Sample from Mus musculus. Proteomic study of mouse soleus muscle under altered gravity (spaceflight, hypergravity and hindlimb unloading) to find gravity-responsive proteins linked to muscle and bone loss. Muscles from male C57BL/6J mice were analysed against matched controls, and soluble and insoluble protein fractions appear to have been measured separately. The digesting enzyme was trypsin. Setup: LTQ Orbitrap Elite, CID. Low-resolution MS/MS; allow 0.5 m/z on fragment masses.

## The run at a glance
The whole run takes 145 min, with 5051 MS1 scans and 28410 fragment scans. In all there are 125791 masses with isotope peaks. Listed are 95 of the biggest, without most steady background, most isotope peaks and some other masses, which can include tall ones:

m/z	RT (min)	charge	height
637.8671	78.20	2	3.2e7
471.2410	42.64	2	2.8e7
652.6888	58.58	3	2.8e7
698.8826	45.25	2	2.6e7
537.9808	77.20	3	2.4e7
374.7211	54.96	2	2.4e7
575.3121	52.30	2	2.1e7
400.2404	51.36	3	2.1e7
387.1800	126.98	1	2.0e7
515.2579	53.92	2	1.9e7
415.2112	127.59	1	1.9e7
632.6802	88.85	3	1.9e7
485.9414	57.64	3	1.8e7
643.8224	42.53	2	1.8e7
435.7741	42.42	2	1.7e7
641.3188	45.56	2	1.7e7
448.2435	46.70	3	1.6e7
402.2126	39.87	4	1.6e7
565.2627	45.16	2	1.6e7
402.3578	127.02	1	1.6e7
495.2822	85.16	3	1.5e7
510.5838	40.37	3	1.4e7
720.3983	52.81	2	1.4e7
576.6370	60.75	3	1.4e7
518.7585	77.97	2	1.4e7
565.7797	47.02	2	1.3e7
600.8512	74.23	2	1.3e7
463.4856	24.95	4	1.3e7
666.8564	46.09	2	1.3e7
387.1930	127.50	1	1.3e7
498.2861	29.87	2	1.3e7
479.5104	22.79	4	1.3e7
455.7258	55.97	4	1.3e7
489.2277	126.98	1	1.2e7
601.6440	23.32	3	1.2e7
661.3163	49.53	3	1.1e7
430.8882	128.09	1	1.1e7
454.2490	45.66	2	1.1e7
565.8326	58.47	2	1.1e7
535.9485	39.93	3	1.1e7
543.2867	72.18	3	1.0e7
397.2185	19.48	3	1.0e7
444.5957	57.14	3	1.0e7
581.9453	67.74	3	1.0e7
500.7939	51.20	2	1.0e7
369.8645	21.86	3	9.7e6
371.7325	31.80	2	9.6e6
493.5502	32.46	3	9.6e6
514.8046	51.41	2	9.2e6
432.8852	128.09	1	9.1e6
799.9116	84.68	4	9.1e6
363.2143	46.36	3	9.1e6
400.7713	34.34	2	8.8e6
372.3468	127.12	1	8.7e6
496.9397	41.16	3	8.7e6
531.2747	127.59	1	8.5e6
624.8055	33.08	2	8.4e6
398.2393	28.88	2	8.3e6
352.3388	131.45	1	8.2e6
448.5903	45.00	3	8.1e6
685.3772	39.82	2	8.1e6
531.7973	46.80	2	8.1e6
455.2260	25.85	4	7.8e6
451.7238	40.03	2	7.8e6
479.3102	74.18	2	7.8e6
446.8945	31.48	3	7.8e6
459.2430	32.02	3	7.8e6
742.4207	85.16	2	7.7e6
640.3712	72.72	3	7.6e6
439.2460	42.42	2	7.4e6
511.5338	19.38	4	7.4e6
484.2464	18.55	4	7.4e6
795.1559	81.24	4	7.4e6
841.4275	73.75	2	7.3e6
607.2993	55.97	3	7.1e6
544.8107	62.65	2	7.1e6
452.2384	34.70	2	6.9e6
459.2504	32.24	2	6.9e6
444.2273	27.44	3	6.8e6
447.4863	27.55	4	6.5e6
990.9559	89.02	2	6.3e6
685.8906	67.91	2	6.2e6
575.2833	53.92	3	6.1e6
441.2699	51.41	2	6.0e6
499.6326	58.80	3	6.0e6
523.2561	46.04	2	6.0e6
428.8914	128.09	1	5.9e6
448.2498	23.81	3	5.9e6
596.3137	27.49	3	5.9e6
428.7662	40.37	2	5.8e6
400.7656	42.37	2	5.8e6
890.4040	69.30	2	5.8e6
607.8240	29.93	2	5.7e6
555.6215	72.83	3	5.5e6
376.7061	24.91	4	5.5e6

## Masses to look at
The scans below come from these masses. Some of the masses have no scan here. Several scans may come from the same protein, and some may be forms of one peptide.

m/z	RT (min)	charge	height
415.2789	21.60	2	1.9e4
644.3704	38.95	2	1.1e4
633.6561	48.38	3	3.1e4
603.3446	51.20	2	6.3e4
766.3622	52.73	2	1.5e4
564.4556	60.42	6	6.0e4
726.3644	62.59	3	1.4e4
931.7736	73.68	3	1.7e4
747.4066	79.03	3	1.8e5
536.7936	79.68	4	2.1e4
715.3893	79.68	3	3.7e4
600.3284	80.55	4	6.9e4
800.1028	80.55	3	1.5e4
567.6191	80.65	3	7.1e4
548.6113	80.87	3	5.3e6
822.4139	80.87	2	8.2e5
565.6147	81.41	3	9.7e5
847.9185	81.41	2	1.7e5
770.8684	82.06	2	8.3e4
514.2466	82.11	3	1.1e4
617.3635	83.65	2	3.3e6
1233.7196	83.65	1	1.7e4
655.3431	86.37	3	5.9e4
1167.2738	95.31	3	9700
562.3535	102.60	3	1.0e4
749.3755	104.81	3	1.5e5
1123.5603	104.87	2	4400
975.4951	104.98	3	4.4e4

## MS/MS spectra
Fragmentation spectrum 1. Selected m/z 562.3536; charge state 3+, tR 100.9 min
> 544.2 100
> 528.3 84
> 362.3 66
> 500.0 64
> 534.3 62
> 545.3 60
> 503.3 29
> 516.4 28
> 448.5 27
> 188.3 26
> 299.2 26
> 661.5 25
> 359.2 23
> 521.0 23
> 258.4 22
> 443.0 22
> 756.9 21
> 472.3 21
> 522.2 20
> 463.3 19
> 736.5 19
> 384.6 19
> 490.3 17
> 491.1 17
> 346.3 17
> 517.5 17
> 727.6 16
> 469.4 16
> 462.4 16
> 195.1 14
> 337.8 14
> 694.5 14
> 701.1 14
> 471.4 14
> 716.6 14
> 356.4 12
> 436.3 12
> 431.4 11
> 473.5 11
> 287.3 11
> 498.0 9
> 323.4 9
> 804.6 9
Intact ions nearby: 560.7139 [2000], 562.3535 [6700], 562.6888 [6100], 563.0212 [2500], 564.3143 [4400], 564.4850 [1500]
What each peak is: none
Plausible peptides: none found

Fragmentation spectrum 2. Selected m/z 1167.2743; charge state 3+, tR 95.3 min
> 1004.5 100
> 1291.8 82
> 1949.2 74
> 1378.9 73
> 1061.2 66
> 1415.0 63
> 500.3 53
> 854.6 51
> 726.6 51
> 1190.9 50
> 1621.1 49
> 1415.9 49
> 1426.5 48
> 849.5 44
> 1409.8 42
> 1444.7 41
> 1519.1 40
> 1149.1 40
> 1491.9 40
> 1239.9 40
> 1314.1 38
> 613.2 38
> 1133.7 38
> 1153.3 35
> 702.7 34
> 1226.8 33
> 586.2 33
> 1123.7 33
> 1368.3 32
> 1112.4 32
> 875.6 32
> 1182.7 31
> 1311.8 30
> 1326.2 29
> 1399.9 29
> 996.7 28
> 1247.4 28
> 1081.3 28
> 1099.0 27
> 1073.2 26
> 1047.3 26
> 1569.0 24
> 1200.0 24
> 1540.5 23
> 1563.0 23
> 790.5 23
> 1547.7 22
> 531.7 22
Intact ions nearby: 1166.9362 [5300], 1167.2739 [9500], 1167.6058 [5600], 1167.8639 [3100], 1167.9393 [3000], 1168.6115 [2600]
What each peak is:
500.3	b4
702.7	y6
726.6	b6
849.5	y7
854.6	b7
1004.5	b17++ or b27+++
1061.2	b18++
1081.3	y20++
1133.7	y10
1182.7	b10
1190.9	y11
1291.8	y12
1378.9	y13
1491.9	y14
1563.0	b28++
1569.0	y28++
1949.2	y18
Plausible peptides:
1. SFQHLLQTLNRPDSELQLSTGNGLFVNNDLK at M+1 (fair, 65%)
2. SFQHLLQTLN[Deamidated]RPDSELQLSTGNGLFVNNDLK (speculative, 10%)
3. SFQHLLQTLNR[Deamidated]PDSELQLSTGNGLFVNNDLK (speculative, 5%)
4. SFQHLLQ[Deamidated]TLNRPDSELQLSTGNGLFVNNDLK (speculative, 5%)

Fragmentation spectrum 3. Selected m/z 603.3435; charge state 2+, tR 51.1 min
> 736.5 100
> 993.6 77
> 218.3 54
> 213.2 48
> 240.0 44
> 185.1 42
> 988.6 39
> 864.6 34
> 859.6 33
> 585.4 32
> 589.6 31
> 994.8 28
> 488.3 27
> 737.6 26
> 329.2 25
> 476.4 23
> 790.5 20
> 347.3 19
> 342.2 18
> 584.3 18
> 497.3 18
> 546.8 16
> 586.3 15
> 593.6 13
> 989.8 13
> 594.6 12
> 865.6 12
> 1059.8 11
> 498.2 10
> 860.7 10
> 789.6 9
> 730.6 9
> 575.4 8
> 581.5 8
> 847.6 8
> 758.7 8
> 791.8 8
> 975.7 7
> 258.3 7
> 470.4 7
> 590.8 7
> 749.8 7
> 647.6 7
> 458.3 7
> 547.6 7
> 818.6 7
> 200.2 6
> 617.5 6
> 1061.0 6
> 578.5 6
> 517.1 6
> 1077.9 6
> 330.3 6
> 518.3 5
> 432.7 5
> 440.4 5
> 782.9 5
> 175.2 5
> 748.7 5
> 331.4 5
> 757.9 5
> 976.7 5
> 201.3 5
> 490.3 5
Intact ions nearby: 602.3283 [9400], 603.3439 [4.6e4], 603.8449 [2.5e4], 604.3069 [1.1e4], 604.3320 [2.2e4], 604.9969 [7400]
What each peak is:
185.1	a2
200.2	y2-H2O
213.2	b2
218.3	y2
329.2	y3-H2O
342.2	b3
347.3	y3
458.3	y4-H2O
470.4	b4
476.4	y4
488.3	y8-H2O++
497.3	y8++
546.8	y9++
589.6	y5
617.5	b5
730.6	b6
736.5	y6
737.6	y6 iso1
847.6	y7-NH3
859.6	b7
860.7	b7 iso1
864.6	y7
865.6	y7 iso1
975.7	y8-H2O
976.7	y8-H2O iso1
988.6	b8
989.8	b8 iso1
993.6	y8
Plausible peptides:
1. LVEKFLEEAK (firm, 99%)

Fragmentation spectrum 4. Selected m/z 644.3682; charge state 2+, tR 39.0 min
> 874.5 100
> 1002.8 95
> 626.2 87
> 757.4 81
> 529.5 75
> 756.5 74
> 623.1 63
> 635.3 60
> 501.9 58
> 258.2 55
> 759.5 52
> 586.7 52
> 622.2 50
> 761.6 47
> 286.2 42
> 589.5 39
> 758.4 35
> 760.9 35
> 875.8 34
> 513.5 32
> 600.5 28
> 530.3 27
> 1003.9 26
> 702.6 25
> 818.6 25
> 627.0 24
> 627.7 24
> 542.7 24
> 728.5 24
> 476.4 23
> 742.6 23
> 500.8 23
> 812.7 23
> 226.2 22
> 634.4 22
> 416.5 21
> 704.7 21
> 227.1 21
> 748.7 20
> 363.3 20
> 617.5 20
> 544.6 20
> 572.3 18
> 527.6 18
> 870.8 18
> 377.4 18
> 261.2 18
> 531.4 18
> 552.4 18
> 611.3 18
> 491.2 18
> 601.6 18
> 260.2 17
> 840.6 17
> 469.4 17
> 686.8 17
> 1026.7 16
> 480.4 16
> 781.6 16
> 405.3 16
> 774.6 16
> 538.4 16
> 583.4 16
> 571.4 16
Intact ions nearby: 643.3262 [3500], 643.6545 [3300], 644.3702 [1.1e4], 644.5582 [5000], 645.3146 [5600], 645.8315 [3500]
What each peak is:
258.2	a2
286.2	b2
363.3	y3
476.4	y4
501.9	y9++
529.5	b4
530.3	b4 iso1
589.5	y5
635.3	p-H2O++
702.6	y6
742.6	y7-NH3
759.5	y7
812.7	b7
874.5	y8
1002.8	y9
1003.9	y9 iso1
1026.7	b9
Plausible peptides:
1. [Carbamidomethyl]-VEKDGLILTSR (tentative, 55%)
2. VE[Carbamidomethyl]KDGLILTSR (speculative, 15%)

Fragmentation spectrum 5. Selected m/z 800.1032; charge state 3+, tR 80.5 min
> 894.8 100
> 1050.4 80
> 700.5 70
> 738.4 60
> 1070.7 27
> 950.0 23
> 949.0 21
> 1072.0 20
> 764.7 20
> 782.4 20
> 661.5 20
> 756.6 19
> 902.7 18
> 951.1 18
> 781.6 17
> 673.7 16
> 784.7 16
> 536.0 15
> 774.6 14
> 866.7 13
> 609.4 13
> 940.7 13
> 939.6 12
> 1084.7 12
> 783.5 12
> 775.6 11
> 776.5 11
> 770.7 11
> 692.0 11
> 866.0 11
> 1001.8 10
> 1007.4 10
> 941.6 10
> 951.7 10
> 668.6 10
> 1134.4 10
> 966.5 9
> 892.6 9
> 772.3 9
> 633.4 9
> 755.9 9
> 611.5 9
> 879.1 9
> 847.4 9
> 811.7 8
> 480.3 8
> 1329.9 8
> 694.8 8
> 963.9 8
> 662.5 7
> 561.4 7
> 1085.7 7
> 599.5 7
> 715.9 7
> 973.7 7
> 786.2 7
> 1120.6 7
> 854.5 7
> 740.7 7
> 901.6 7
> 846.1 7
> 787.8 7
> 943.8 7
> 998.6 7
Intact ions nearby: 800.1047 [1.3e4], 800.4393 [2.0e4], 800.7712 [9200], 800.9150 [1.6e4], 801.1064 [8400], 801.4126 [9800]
What each peak is:
480.3	b5-H2O
536.0	y10++
611.5	b6
661.5	y6
662.5	y6 iso1
673.7	y12++
700.5	y19+++
738.4	y20+++
756.6	y7-H2O
774.6	y7
866.0	y15++
894.8	y16++
902.7	y8
973.7	y9
1001.8	y18++
1050.4	y19++
1070.7	y10
Plausible peptides:
1. ADLPTLGFTHFQPAQLTTVGKR (firm, 99%)

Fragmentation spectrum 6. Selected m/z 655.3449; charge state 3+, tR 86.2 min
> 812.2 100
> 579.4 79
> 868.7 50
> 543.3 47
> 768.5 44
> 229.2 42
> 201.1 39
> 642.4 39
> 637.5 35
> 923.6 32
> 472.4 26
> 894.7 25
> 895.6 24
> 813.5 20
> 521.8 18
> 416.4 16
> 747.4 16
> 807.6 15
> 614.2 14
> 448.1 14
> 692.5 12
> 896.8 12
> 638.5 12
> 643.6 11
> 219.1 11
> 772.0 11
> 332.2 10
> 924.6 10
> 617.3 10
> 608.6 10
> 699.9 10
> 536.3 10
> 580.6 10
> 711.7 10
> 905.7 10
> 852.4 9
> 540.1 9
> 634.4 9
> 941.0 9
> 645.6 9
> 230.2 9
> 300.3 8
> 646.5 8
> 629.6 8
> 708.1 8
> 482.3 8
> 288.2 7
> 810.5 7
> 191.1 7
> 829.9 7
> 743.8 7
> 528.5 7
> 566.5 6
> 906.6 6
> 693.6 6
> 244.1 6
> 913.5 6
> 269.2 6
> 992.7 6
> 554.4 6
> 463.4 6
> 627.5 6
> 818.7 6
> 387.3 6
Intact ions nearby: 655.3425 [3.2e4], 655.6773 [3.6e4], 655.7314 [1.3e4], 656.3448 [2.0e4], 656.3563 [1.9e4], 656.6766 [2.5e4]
What each peak is:
201.1	a2
229.2	b2
288.2	y2
416.4	y3
521.8	y8++
566.5	b5
579.4	y4 or b10++
617.3	y15+++
642.4	y10++
692.5	y5
699.9	y11++
768.5	y12++
807.6	y6
810.5	b7
812.2	y13++
868.7	y14++
894.7	y7
923.6	b8
924.6	b8 iso1
Plausible peptides:
1. DLISHDELFSDIYKIR (firm, 99%)

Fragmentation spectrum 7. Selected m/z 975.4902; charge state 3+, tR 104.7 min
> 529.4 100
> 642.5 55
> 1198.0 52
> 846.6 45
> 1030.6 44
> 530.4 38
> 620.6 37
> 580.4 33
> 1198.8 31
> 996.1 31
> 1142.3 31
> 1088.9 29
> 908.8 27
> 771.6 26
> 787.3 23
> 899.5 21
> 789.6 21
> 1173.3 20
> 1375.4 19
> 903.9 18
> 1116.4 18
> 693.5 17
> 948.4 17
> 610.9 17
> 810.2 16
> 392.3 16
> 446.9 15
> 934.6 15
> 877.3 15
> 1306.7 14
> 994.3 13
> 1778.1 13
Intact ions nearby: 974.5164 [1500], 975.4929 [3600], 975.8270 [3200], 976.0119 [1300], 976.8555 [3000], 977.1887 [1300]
What each peak is:
529.4	y4
530.4	y4 iso1
580.4	b6
642.5	y5
693.5	b7
771.6	y6
810.2	b15++
899.5	y7
948.4	b17++
1030.6	y8
1116.4	y18++
1142.3	b20++
1173.3	y19++
1306.7	y10
Plausible peptides:
1. LPANALLGEEN[Deamidated]KGFYYLMQELPQER (fair, 75%)

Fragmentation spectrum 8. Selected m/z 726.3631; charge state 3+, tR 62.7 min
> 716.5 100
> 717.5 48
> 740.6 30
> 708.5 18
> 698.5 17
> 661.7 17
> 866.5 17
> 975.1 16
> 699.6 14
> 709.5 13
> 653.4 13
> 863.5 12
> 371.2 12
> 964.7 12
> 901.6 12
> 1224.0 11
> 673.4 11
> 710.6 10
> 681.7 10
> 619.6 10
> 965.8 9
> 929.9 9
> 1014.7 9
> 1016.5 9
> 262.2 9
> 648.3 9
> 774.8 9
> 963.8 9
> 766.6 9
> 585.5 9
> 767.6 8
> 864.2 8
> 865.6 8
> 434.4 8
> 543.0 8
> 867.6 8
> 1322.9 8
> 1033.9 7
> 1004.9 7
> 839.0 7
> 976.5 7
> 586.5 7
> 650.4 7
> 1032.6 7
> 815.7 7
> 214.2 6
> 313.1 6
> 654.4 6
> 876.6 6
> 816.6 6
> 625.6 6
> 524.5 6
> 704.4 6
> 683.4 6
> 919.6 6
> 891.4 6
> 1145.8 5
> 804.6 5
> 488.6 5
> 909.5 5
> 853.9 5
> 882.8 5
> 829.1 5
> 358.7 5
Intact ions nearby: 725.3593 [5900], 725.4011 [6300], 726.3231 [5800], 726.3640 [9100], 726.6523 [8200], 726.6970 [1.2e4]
What each peak is:
371.2	b3-H2O
434.4	y3
619.6	y5
716.5	y6
717.5	y6 iso1
774.8	y13++
815.7	y7
863.5	b15-H2O++
901.6	b7-H2O
919.6	b7
929.9	y8
975.1	y16++
1014.7	b8-H2O
1016.5	b17++
1032.6	b8
1145.8	y10
Plausible peptides:
1. EVC[Carbamidomethyl]LKC[Carbamidomethyl]EISENVPGKWTK (firm, 99%)

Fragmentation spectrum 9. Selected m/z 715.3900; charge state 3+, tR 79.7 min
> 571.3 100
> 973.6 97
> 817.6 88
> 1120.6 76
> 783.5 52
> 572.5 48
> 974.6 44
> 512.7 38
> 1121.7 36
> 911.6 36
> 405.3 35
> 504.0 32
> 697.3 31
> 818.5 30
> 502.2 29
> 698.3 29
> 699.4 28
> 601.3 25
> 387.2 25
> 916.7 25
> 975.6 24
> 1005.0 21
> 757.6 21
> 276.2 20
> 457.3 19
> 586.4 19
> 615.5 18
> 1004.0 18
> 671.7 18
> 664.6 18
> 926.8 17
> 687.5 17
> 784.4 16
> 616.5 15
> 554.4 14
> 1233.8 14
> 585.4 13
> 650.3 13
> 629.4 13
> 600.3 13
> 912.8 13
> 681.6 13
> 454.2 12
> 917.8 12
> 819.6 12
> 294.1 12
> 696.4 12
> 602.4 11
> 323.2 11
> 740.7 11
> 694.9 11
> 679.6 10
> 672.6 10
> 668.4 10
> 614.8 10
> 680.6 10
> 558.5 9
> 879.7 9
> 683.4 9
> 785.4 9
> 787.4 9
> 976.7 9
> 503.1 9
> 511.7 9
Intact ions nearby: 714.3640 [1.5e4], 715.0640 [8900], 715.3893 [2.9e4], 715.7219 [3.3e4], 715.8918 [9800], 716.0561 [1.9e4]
What each peak is:
276.2	b3-H2O
294.1	b3
387.2	y3
457.3	b4
502.2	y4
503.1	y4 iso1
504.0	b9-H2O++
512.7	b9++
571.3	b5
572.5	b5 iso1
586.4	b10++
614.8	b11++
615.5	y5
650.3	b6-H2O
664.6	b12++
668.4	b6
681.6	y12++
783.5	b7
784.4	b7 iso1
787.4	y14++
817.6	y7
818.5	y7 iso1
879.7	b16++
911.6	b8
912.8	b8 iso1
916.7	y8
917.8	y8 iso1
973.6	y9
974.6	y9 iso1
1004.0	y18++
1120.6	y10
1121.7	y10 iso1
1233.8	y11
Plausible peptides:
1. HGVYNPN[Deamidated]KIFGVTTLDIVR (good, 95%)
2. HGVYN[Deamidated]PNKIFGVTTLDIVR (speculative, 5%)

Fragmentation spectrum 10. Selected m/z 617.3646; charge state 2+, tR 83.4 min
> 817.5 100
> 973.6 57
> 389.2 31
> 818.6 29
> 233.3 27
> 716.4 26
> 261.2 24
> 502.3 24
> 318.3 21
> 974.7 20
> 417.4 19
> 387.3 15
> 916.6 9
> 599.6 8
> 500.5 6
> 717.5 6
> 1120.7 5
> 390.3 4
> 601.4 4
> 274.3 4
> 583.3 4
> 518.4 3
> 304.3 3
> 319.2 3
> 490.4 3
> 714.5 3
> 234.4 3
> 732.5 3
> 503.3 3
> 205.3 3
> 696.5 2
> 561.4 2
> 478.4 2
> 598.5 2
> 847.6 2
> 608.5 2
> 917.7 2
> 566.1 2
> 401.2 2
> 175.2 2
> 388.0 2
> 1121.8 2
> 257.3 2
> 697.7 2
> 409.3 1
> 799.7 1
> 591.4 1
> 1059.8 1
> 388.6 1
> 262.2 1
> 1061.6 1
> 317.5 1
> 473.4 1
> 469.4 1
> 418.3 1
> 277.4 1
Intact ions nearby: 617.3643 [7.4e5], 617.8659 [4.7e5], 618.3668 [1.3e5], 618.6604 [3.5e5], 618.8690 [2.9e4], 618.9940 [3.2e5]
Against scan 9, this peptide measures about 910.43 Da lighter. Recurring here: scan 9's y3, y4, y7, y8, y9 and y10.
What each peak is:
233.3	a2
261.2	b2
274.3	y2
318.3	b3
387.3	y3
389.2	a4
417.4	b4
418.3	b4 iso1
478.4	y9-H2O++
502.3	y4
503.3	y4 iso1
518.4	b5
598.5	y5-NH3
601.4	b6-H2O
608.5	p-H2O++
714.5	b7-H2O
716.4	y6
717.5	y6 iso1
732.5	b7
817.5	y7
818.6	y7 iso1
847.6	b8
916.6	y8
917.7	y8 iso1
973.6	y9
974.7	y9 iso1
1120.7	y10
1121.8	y10 iso1
Plausible peptides:
1. IFGVTTLDIVR (firm, 99%)

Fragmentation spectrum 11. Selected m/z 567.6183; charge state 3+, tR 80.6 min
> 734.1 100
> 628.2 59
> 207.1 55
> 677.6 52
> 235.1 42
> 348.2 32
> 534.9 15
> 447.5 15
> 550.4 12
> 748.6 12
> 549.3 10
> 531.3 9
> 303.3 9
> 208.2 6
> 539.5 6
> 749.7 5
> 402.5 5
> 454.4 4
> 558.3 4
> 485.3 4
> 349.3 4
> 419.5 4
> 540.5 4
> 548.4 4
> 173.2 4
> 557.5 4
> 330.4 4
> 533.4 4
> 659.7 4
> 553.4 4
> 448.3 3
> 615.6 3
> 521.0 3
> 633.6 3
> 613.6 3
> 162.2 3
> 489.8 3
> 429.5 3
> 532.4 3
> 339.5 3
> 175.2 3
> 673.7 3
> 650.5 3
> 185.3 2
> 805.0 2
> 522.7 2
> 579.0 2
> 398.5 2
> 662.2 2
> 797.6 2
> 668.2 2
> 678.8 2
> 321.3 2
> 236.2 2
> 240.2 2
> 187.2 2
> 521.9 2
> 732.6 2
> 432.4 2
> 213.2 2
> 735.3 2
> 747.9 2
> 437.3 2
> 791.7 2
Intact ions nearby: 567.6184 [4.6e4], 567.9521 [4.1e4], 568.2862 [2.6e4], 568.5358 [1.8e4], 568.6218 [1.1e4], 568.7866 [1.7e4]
What each peak is:
175.2	y1
207.1	a2
235.1	b2
348.2	b3
447.5	b4
448.3	b4 iso1
534.9	y8++
628.2	y9++
633.6	b5
677.6	y10++
732.6	b6
734.1	y11++
Plausible peptides:
1. SFLVWVNEE[Carbamidomethyl]DHLR (speculative, 30%)
2. SFLVWVNE[Carbamidomethyl]EDHLR (speculative, 30%)
3. SFLVWVNEED[Carbamidomethyl]HLR (speculative, 5%)
4. SFLVWVNEEDH[Carbamidomethyl]LR (speculative, 5%)

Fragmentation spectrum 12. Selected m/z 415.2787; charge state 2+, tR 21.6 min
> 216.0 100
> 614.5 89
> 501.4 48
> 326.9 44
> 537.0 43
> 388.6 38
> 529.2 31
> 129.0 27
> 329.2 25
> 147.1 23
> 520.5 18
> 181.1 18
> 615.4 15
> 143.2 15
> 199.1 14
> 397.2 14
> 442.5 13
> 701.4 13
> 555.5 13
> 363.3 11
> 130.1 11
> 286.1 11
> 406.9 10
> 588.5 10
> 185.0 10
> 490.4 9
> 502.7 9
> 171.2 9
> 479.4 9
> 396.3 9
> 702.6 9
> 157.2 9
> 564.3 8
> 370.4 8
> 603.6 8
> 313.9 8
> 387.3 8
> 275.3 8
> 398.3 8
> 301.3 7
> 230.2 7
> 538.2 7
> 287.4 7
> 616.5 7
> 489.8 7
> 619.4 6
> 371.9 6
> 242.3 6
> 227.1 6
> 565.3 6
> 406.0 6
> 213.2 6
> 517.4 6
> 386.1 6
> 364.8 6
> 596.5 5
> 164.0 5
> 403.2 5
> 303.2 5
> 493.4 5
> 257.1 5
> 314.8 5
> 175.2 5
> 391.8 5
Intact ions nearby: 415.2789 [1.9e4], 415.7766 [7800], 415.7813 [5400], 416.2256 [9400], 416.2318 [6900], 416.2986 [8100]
What each peak is:
147.1	y1
199.1	b2-NH3
216.0	b2
257.1	y2-H2O
275.3	y2
301.3	a3
329.2	b3
388.6	y3
442.5	b4
501.4	y4
555.5	b5
614.5	y5
615.4	y5 iso1
Plausible peptides:
1. SQILLKK (good, 90%)

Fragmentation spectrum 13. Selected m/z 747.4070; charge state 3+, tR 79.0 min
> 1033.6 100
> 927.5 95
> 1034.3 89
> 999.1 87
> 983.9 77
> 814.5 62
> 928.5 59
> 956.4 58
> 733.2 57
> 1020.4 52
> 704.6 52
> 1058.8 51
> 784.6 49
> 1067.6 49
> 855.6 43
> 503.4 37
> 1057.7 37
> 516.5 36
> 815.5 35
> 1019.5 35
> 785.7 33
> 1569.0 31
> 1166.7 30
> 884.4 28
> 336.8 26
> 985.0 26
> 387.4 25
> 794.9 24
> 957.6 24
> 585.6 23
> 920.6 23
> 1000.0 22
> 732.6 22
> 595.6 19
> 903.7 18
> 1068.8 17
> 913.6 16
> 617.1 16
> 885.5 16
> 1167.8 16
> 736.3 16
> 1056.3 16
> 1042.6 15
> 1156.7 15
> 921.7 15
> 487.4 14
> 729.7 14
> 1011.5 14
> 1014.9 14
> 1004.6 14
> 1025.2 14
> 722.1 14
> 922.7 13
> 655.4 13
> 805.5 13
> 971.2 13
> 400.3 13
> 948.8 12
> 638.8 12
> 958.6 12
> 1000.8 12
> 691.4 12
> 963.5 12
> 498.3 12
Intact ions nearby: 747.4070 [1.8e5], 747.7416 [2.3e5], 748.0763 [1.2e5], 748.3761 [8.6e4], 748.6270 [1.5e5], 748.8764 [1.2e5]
What each peak is:
336.8	y5++
387.4	y3
487.4	y8++
498.3	y4-H2O
516.5	y4
595.6	y15+++ or b5-H2O
638.8	y16+++
655.4	y5-NH3
704.6	y12++
805.5	y14-H2O++ or a7
814.5	y14++
920.6	b8
921.7	b8 iso1
927.5	b16++
983.9	b17++
1033.6	b18++
1067.6	b9
1068.8	b9 iso1
1156.7	y10-NH3
1166.7	b10
1167.8	b10 iso1
1569.0	b14
Plausible peptides:
1. ILTERGYSFVTTAEREIVR (firm, 99%)

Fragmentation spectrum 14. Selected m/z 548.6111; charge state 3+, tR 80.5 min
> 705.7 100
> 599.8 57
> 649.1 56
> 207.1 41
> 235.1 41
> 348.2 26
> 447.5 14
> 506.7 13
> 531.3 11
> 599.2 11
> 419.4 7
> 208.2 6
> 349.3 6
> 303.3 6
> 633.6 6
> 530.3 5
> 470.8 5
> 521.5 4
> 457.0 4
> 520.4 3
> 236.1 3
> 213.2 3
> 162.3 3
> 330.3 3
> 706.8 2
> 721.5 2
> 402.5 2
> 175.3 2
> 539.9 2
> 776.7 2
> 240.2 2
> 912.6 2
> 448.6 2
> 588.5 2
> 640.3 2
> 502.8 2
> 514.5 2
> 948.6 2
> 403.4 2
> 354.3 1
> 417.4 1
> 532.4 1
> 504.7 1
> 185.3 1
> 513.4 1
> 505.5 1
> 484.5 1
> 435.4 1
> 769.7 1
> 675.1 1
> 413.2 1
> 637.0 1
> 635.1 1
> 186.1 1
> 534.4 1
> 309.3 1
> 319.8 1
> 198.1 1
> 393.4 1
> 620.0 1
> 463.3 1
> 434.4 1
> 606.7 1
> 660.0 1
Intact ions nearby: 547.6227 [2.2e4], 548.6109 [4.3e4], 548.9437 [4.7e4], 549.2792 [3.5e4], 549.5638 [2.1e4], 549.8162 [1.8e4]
What each peak is:
175.3	y1
207.1	a2
213.2	y3++
235.1	b2
330.3	b3-H2O
348.2	b3
419.4	a4
447.5	b4
448.6	b4 iso1
457.0	y7++
470.8	y11+++
506.7	y8++
599.2	y9++
633.6	b5
649.1	y10++
705.7	y11++
Plausible peptides:
1. SFLVWVNEEDHLR (firm, 99%)

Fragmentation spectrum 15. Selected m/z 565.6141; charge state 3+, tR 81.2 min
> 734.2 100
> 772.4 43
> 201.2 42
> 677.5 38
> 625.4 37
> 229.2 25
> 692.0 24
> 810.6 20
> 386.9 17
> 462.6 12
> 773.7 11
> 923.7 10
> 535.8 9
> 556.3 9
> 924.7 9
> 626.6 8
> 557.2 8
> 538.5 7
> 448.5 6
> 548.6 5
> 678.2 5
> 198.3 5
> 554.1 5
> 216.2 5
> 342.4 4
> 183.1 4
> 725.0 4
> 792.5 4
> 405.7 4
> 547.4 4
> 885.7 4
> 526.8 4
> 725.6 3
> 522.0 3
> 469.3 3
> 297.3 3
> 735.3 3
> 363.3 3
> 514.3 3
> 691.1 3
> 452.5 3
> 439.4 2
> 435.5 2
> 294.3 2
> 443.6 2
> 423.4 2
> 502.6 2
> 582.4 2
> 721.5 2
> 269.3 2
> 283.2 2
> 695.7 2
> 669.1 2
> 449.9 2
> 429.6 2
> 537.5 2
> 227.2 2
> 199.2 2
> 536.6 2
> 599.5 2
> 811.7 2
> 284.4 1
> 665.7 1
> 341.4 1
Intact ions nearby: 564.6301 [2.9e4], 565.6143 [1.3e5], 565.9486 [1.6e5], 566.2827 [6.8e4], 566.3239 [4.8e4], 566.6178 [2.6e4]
Against scan 6, the neutral mass is about 269.19 Da lighter. Recurring here: scan 6's b2, b7 and b8. Moved by the same mass, divided by the ion's charge: that scan's y5 to 423.4 (y3 here), y6 to 538.5 (y4 here), y7 to 625.4 (y5 here), y8++ to 386.9 (y6++ here), y13++ to 677.5 (y11++ here).
What each peak is:
201.2	a2
229.2	b2
342.4	b3
386.9	y6++
423.4	y3
443.6	y7++
462.6	b8++
535.8	b9++
538.5	y4
556.3	y9-H2O++
625.4	y5
677.5	y11++
734.2	y12++
772.4	y6
792.5	b7-H2O
810.6	b7
811.7	b7 iso1
885.7	y7
923.7	b8
Plausible peptides:
1. DLISHDELFSDIYK (firm, 99%)

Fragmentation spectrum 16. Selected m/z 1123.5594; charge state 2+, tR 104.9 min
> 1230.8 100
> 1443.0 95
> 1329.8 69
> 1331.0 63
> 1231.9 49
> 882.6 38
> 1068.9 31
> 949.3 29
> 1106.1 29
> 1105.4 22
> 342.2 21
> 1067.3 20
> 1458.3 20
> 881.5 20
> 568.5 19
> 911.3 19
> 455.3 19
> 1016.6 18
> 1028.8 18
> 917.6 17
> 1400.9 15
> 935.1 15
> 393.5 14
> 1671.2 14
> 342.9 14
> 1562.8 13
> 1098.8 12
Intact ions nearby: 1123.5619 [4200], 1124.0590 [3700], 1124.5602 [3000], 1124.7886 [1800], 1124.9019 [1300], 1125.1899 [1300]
What each peak is:
881.5	y7
917.6	b8
949.3	y16++
1016.6	b9
1028.8	y8
1230.8	y10
1231.9	y10 iso1
1329.8	y11
1331.0	y11 iso1
1443.0	y12
1671.2	y14
Plausible peptides:
1. DFSPEDIIVTTFNNHIEVR (good, 90%)

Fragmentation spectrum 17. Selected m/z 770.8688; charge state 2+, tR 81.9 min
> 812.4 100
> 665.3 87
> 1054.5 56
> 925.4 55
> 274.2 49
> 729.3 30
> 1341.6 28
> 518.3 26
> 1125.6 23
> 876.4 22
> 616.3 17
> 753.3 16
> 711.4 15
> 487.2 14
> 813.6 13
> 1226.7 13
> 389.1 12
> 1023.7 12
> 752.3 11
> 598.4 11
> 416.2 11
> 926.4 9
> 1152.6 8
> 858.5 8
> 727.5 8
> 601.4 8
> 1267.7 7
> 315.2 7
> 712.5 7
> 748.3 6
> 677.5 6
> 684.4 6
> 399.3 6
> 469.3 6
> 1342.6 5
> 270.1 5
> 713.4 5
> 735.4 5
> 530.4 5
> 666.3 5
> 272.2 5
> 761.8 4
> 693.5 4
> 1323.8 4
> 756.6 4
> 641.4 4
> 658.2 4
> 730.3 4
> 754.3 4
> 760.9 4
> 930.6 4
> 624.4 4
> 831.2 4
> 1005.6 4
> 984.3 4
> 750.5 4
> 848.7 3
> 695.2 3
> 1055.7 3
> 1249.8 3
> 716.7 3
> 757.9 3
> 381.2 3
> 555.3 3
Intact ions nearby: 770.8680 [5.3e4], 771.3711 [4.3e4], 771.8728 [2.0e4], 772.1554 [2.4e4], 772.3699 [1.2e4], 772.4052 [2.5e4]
What each peak is:
274.2	y2
315.2	b3
389.1	y3
399.3	b4-NH3
416.2	b4
469.3	b5-H2O
487.2	b5
518.3	y4
598.4	b6-H2O
616.3	b6
665.3	y5
666.3	y5 iso1
711.4	b7-H2O
712.5	b7-H2O iso1
729.3	b7
730.3	b7 iso1
735.4	y12++
812.4	y6
858.5	b8-H2O
876.4	b8
925.4	y7
926.4	y7 iso1
1005.6	b9-H2O
1023.7	b9
1054.5	y8
1055.7	y8 iso1
1125.6	y9
1152.6	b10
1226.7	y10
1267.7	b11
1341.6	y11
1342.6	y11 iso1
Plausible peptides:
1. AQDTAELFFEDVR (firm, 99%)

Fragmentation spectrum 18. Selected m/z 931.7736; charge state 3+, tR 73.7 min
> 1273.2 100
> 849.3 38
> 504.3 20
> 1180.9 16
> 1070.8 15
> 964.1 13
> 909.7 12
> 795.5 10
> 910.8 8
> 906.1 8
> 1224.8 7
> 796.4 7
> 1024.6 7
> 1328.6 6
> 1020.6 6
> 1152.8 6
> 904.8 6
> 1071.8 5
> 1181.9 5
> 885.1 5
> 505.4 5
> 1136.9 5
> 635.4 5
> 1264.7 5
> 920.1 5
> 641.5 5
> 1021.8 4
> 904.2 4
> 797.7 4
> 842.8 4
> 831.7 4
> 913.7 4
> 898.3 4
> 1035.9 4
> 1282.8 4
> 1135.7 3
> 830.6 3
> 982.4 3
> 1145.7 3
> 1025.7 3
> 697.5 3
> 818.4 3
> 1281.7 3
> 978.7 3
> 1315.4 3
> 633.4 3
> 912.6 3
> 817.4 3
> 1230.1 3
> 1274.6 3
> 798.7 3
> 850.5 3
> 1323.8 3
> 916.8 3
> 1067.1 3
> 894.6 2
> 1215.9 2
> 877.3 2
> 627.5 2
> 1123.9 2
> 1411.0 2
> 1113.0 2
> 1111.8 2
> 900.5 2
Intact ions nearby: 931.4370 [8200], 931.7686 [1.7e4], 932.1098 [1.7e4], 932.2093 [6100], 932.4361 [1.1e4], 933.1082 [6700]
What each peak is:
504.3	y4
505.4	y4 iso1
635.4	b6-H2O
641.5	y5
795.5	y7
842.8	y15++
849.3	y23+++
964.1	y17++
982.4	b9
1145.7	b21++
1152.8	y20++
1180.9	y21++
1224.8	y22++
1273.2	y23++
1282.8	y12
1323.8	y24++
1411.0	y13
Plausible peptides:
1. M[Oxidation]TPSGYTLDQC[Carbamidomethyl]IQTGVDN[Deamidated]PGHPFIK (tentative, 40%)
2. M[Oxidation]TPSGYTLDQC[Carbamidomethyl]IQ[Deamidated]TGVDNPGHPFIK (speculative, 20%)
3. M[Oxidation]TPSGYTLDQ[Deamidated]C[Carbamidomethyl]IQTGVDNPGHPFIK (speculative, 15%)

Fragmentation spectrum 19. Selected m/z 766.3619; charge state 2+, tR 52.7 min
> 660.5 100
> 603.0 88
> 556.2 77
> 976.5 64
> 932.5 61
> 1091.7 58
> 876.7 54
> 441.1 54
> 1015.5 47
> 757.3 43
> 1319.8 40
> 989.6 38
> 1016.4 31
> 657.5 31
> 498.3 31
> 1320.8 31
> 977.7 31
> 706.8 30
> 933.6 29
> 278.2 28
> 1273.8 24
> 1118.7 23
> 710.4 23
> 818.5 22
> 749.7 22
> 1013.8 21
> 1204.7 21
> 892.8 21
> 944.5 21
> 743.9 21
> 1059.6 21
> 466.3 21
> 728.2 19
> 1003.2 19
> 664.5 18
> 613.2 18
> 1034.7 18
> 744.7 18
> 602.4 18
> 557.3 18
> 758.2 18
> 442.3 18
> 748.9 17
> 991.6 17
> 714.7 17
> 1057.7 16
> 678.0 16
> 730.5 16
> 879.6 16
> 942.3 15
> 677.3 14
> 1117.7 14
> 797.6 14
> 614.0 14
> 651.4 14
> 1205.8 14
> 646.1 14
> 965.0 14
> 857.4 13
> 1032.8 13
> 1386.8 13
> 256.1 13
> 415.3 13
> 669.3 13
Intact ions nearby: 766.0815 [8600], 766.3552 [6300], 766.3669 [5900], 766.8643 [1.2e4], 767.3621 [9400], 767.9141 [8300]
What each peak is:
278.2	y2
415.3	b4
441.1	y3
442.3	y3 iso1
556.2	y4
557.3	y4 iso1
603.0	y9++
660.5	y10++
757.3	p-H2O++
818.5	y6
932.5	y7
933.6	y7 iso1
976.5	b8
1091.7	b9
1117.7	y8
1204.7	y9
1205.8	y9 iso1
1319.8	y10
1320.8	y10 iso1
Plausible peptides:
1. LVDSK[Carbamidomethyl]NFDDYMK (tentative, 40%)
2. LVDSKNFD[Carbamidomethyl]DYMK (speculative, 30%)

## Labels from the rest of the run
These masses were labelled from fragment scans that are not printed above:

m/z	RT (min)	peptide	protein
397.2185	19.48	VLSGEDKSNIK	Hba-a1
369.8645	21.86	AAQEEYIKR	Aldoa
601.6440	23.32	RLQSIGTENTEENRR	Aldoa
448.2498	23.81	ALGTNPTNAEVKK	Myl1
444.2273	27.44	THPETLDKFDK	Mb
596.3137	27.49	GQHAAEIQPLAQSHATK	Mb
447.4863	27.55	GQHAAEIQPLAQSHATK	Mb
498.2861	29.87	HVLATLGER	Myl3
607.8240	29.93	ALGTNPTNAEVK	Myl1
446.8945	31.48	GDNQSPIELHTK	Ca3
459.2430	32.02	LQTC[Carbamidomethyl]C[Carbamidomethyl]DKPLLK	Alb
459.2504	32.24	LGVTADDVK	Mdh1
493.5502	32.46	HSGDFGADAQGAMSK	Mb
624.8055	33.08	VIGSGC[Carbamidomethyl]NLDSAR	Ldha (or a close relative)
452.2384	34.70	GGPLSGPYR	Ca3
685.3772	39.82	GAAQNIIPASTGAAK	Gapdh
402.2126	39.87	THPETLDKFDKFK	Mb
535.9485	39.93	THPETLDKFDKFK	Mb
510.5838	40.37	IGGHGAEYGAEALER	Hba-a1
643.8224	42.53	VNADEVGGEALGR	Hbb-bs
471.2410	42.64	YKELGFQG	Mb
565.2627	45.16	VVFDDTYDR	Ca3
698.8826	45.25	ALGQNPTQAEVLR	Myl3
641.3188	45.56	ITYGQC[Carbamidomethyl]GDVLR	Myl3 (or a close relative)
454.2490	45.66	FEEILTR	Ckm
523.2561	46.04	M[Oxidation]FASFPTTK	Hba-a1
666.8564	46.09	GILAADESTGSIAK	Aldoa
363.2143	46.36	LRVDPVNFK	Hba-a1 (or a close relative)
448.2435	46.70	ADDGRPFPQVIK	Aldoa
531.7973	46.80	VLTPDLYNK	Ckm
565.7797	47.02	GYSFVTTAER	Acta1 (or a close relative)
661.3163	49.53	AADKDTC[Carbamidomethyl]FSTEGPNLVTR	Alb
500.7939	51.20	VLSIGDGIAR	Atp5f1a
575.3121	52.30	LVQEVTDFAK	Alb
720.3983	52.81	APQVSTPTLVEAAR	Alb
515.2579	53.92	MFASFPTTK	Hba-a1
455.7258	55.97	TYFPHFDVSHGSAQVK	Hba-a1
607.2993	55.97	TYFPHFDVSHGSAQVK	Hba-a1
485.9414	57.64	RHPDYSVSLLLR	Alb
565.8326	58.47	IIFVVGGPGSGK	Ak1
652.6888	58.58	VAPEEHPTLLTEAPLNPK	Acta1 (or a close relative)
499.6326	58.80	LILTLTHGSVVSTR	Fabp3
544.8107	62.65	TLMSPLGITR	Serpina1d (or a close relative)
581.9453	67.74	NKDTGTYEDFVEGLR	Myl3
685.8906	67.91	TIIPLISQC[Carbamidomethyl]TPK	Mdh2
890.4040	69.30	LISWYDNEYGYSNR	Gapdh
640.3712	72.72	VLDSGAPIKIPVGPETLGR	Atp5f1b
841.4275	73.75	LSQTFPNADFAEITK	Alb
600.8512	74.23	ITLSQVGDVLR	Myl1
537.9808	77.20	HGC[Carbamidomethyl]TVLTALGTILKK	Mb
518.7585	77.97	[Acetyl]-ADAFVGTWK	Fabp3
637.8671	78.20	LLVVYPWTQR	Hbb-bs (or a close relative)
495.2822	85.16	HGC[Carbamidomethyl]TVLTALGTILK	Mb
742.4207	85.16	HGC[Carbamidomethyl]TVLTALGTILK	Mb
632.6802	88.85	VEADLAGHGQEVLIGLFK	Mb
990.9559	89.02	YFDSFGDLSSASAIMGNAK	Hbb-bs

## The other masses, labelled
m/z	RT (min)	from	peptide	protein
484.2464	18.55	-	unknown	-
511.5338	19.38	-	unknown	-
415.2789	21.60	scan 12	SQILLKK	-
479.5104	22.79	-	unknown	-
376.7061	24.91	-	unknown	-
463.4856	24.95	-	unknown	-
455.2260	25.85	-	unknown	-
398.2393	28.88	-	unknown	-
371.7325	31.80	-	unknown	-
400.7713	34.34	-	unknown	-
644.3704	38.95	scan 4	[Carbamidomethyl]-VEKDGLILTSR (uncertain)	Park7, if the peptide is right
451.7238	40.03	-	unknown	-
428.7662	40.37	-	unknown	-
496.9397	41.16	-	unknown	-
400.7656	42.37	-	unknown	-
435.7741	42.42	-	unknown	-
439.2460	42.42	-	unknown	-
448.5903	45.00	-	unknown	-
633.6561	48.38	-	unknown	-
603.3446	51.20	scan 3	LVEKFLEEAK	Serpina1d (or a close relative)
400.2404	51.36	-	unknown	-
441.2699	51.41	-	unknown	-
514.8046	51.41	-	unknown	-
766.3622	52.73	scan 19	LVDSK[Carbamidomethyl]NFDDYMK (only a guess)	Fabp3, if the peptide is right
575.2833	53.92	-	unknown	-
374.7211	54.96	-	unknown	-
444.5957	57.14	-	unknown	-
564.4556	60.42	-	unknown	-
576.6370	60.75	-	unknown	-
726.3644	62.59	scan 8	EVC[Carbamidomethyl]LKC[Carbamidomethyl]EISENVPGKWTK	Mybpc1
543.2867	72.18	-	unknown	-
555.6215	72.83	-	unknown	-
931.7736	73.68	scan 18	M[Oxidation]TPSGYTLDQC[Carbamidomethyl]IQTGVDN[Deamidated]PGHPFIK (only a guess)	Ckmt2, if the peptide is right
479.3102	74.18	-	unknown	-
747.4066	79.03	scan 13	ILTERGYSFVTTAEREIVR	Acta1 (or a close relative)
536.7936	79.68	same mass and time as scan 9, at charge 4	HGVYNPN[Deamidated]KIFGVTTLDIVR (site uncertain)	Mdh2
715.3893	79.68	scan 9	HGVYNPN[Deamidated]KIFGVTTLDIVR (site uncertain)	Mdh2
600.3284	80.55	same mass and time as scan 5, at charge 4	ADLPTLGFTHFQPAQLTTVGKR	Adsl
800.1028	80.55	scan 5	ADLPTLGFTHFQPAQLTTVGKR	Adsl
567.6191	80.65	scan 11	SFLVWVNEE[Carbamidomethyl]DHLR (only a guess)	Ckm, if the peptide is right
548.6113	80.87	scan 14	SFLVWVNEEDHLR	Ckm
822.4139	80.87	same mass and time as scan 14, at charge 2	SFLVWVNEEDHLR	Ckm
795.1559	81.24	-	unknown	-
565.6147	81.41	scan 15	DLISHDELFSDIYK	Tpt1
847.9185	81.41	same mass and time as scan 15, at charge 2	DLISHDELFSDIYK	Tpt1
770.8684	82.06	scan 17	AQDTAELFFEDVR	Acadl
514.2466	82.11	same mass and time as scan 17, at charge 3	AQDTAELFFEDVR	Acadl
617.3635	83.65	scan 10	IFGVTTLDIVR	Mdh2
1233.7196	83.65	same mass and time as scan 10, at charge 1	IFGVTTLDIVR	Mdh2
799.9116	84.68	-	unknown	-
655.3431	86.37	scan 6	DLISHDELFSDIYKIR	Tpt1
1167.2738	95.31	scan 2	SFQHLLQTLNRPDSELQLSTGNGLFVNNDLK at M+1 (modification uncertain)	Serpina1d (or a close relative)
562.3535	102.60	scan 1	unknown	-
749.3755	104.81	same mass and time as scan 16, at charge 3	DFSPEDIIVTTFNNHIEVR	Hspb7
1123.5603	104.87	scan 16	DFSPEDIIVTTFNNHIEVR	Hspb7
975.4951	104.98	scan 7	LPANALLGEEN[Deamidated]KGFYYLMQELPQER (uncertain)	Acadl, if the peptide is right
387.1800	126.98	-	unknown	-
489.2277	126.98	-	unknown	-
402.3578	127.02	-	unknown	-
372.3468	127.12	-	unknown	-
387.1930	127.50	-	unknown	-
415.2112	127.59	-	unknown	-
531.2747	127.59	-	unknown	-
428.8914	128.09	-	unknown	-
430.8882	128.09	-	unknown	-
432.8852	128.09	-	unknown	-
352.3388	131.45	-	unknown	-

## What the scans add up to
- Scans 2 and 3: 2 peptides of Alpha-1-antitrypsin 1-4 (Serpina1d, Q00897). These scans cover residues 113-153 of its 413 residues. Each could also come from a close relative.
- Scans 6 and 15: 2 peptides of Translationally-controlled tumor protein (Tpt1, P63028). These scans cover residues 6-21 of its 172 residues.
- Scans 9 and 10: 2 peptides of Malate dehydrogenase, mitochondrial (Mdh2, P08249). These scans cover residues 158-176 of its 338 residues.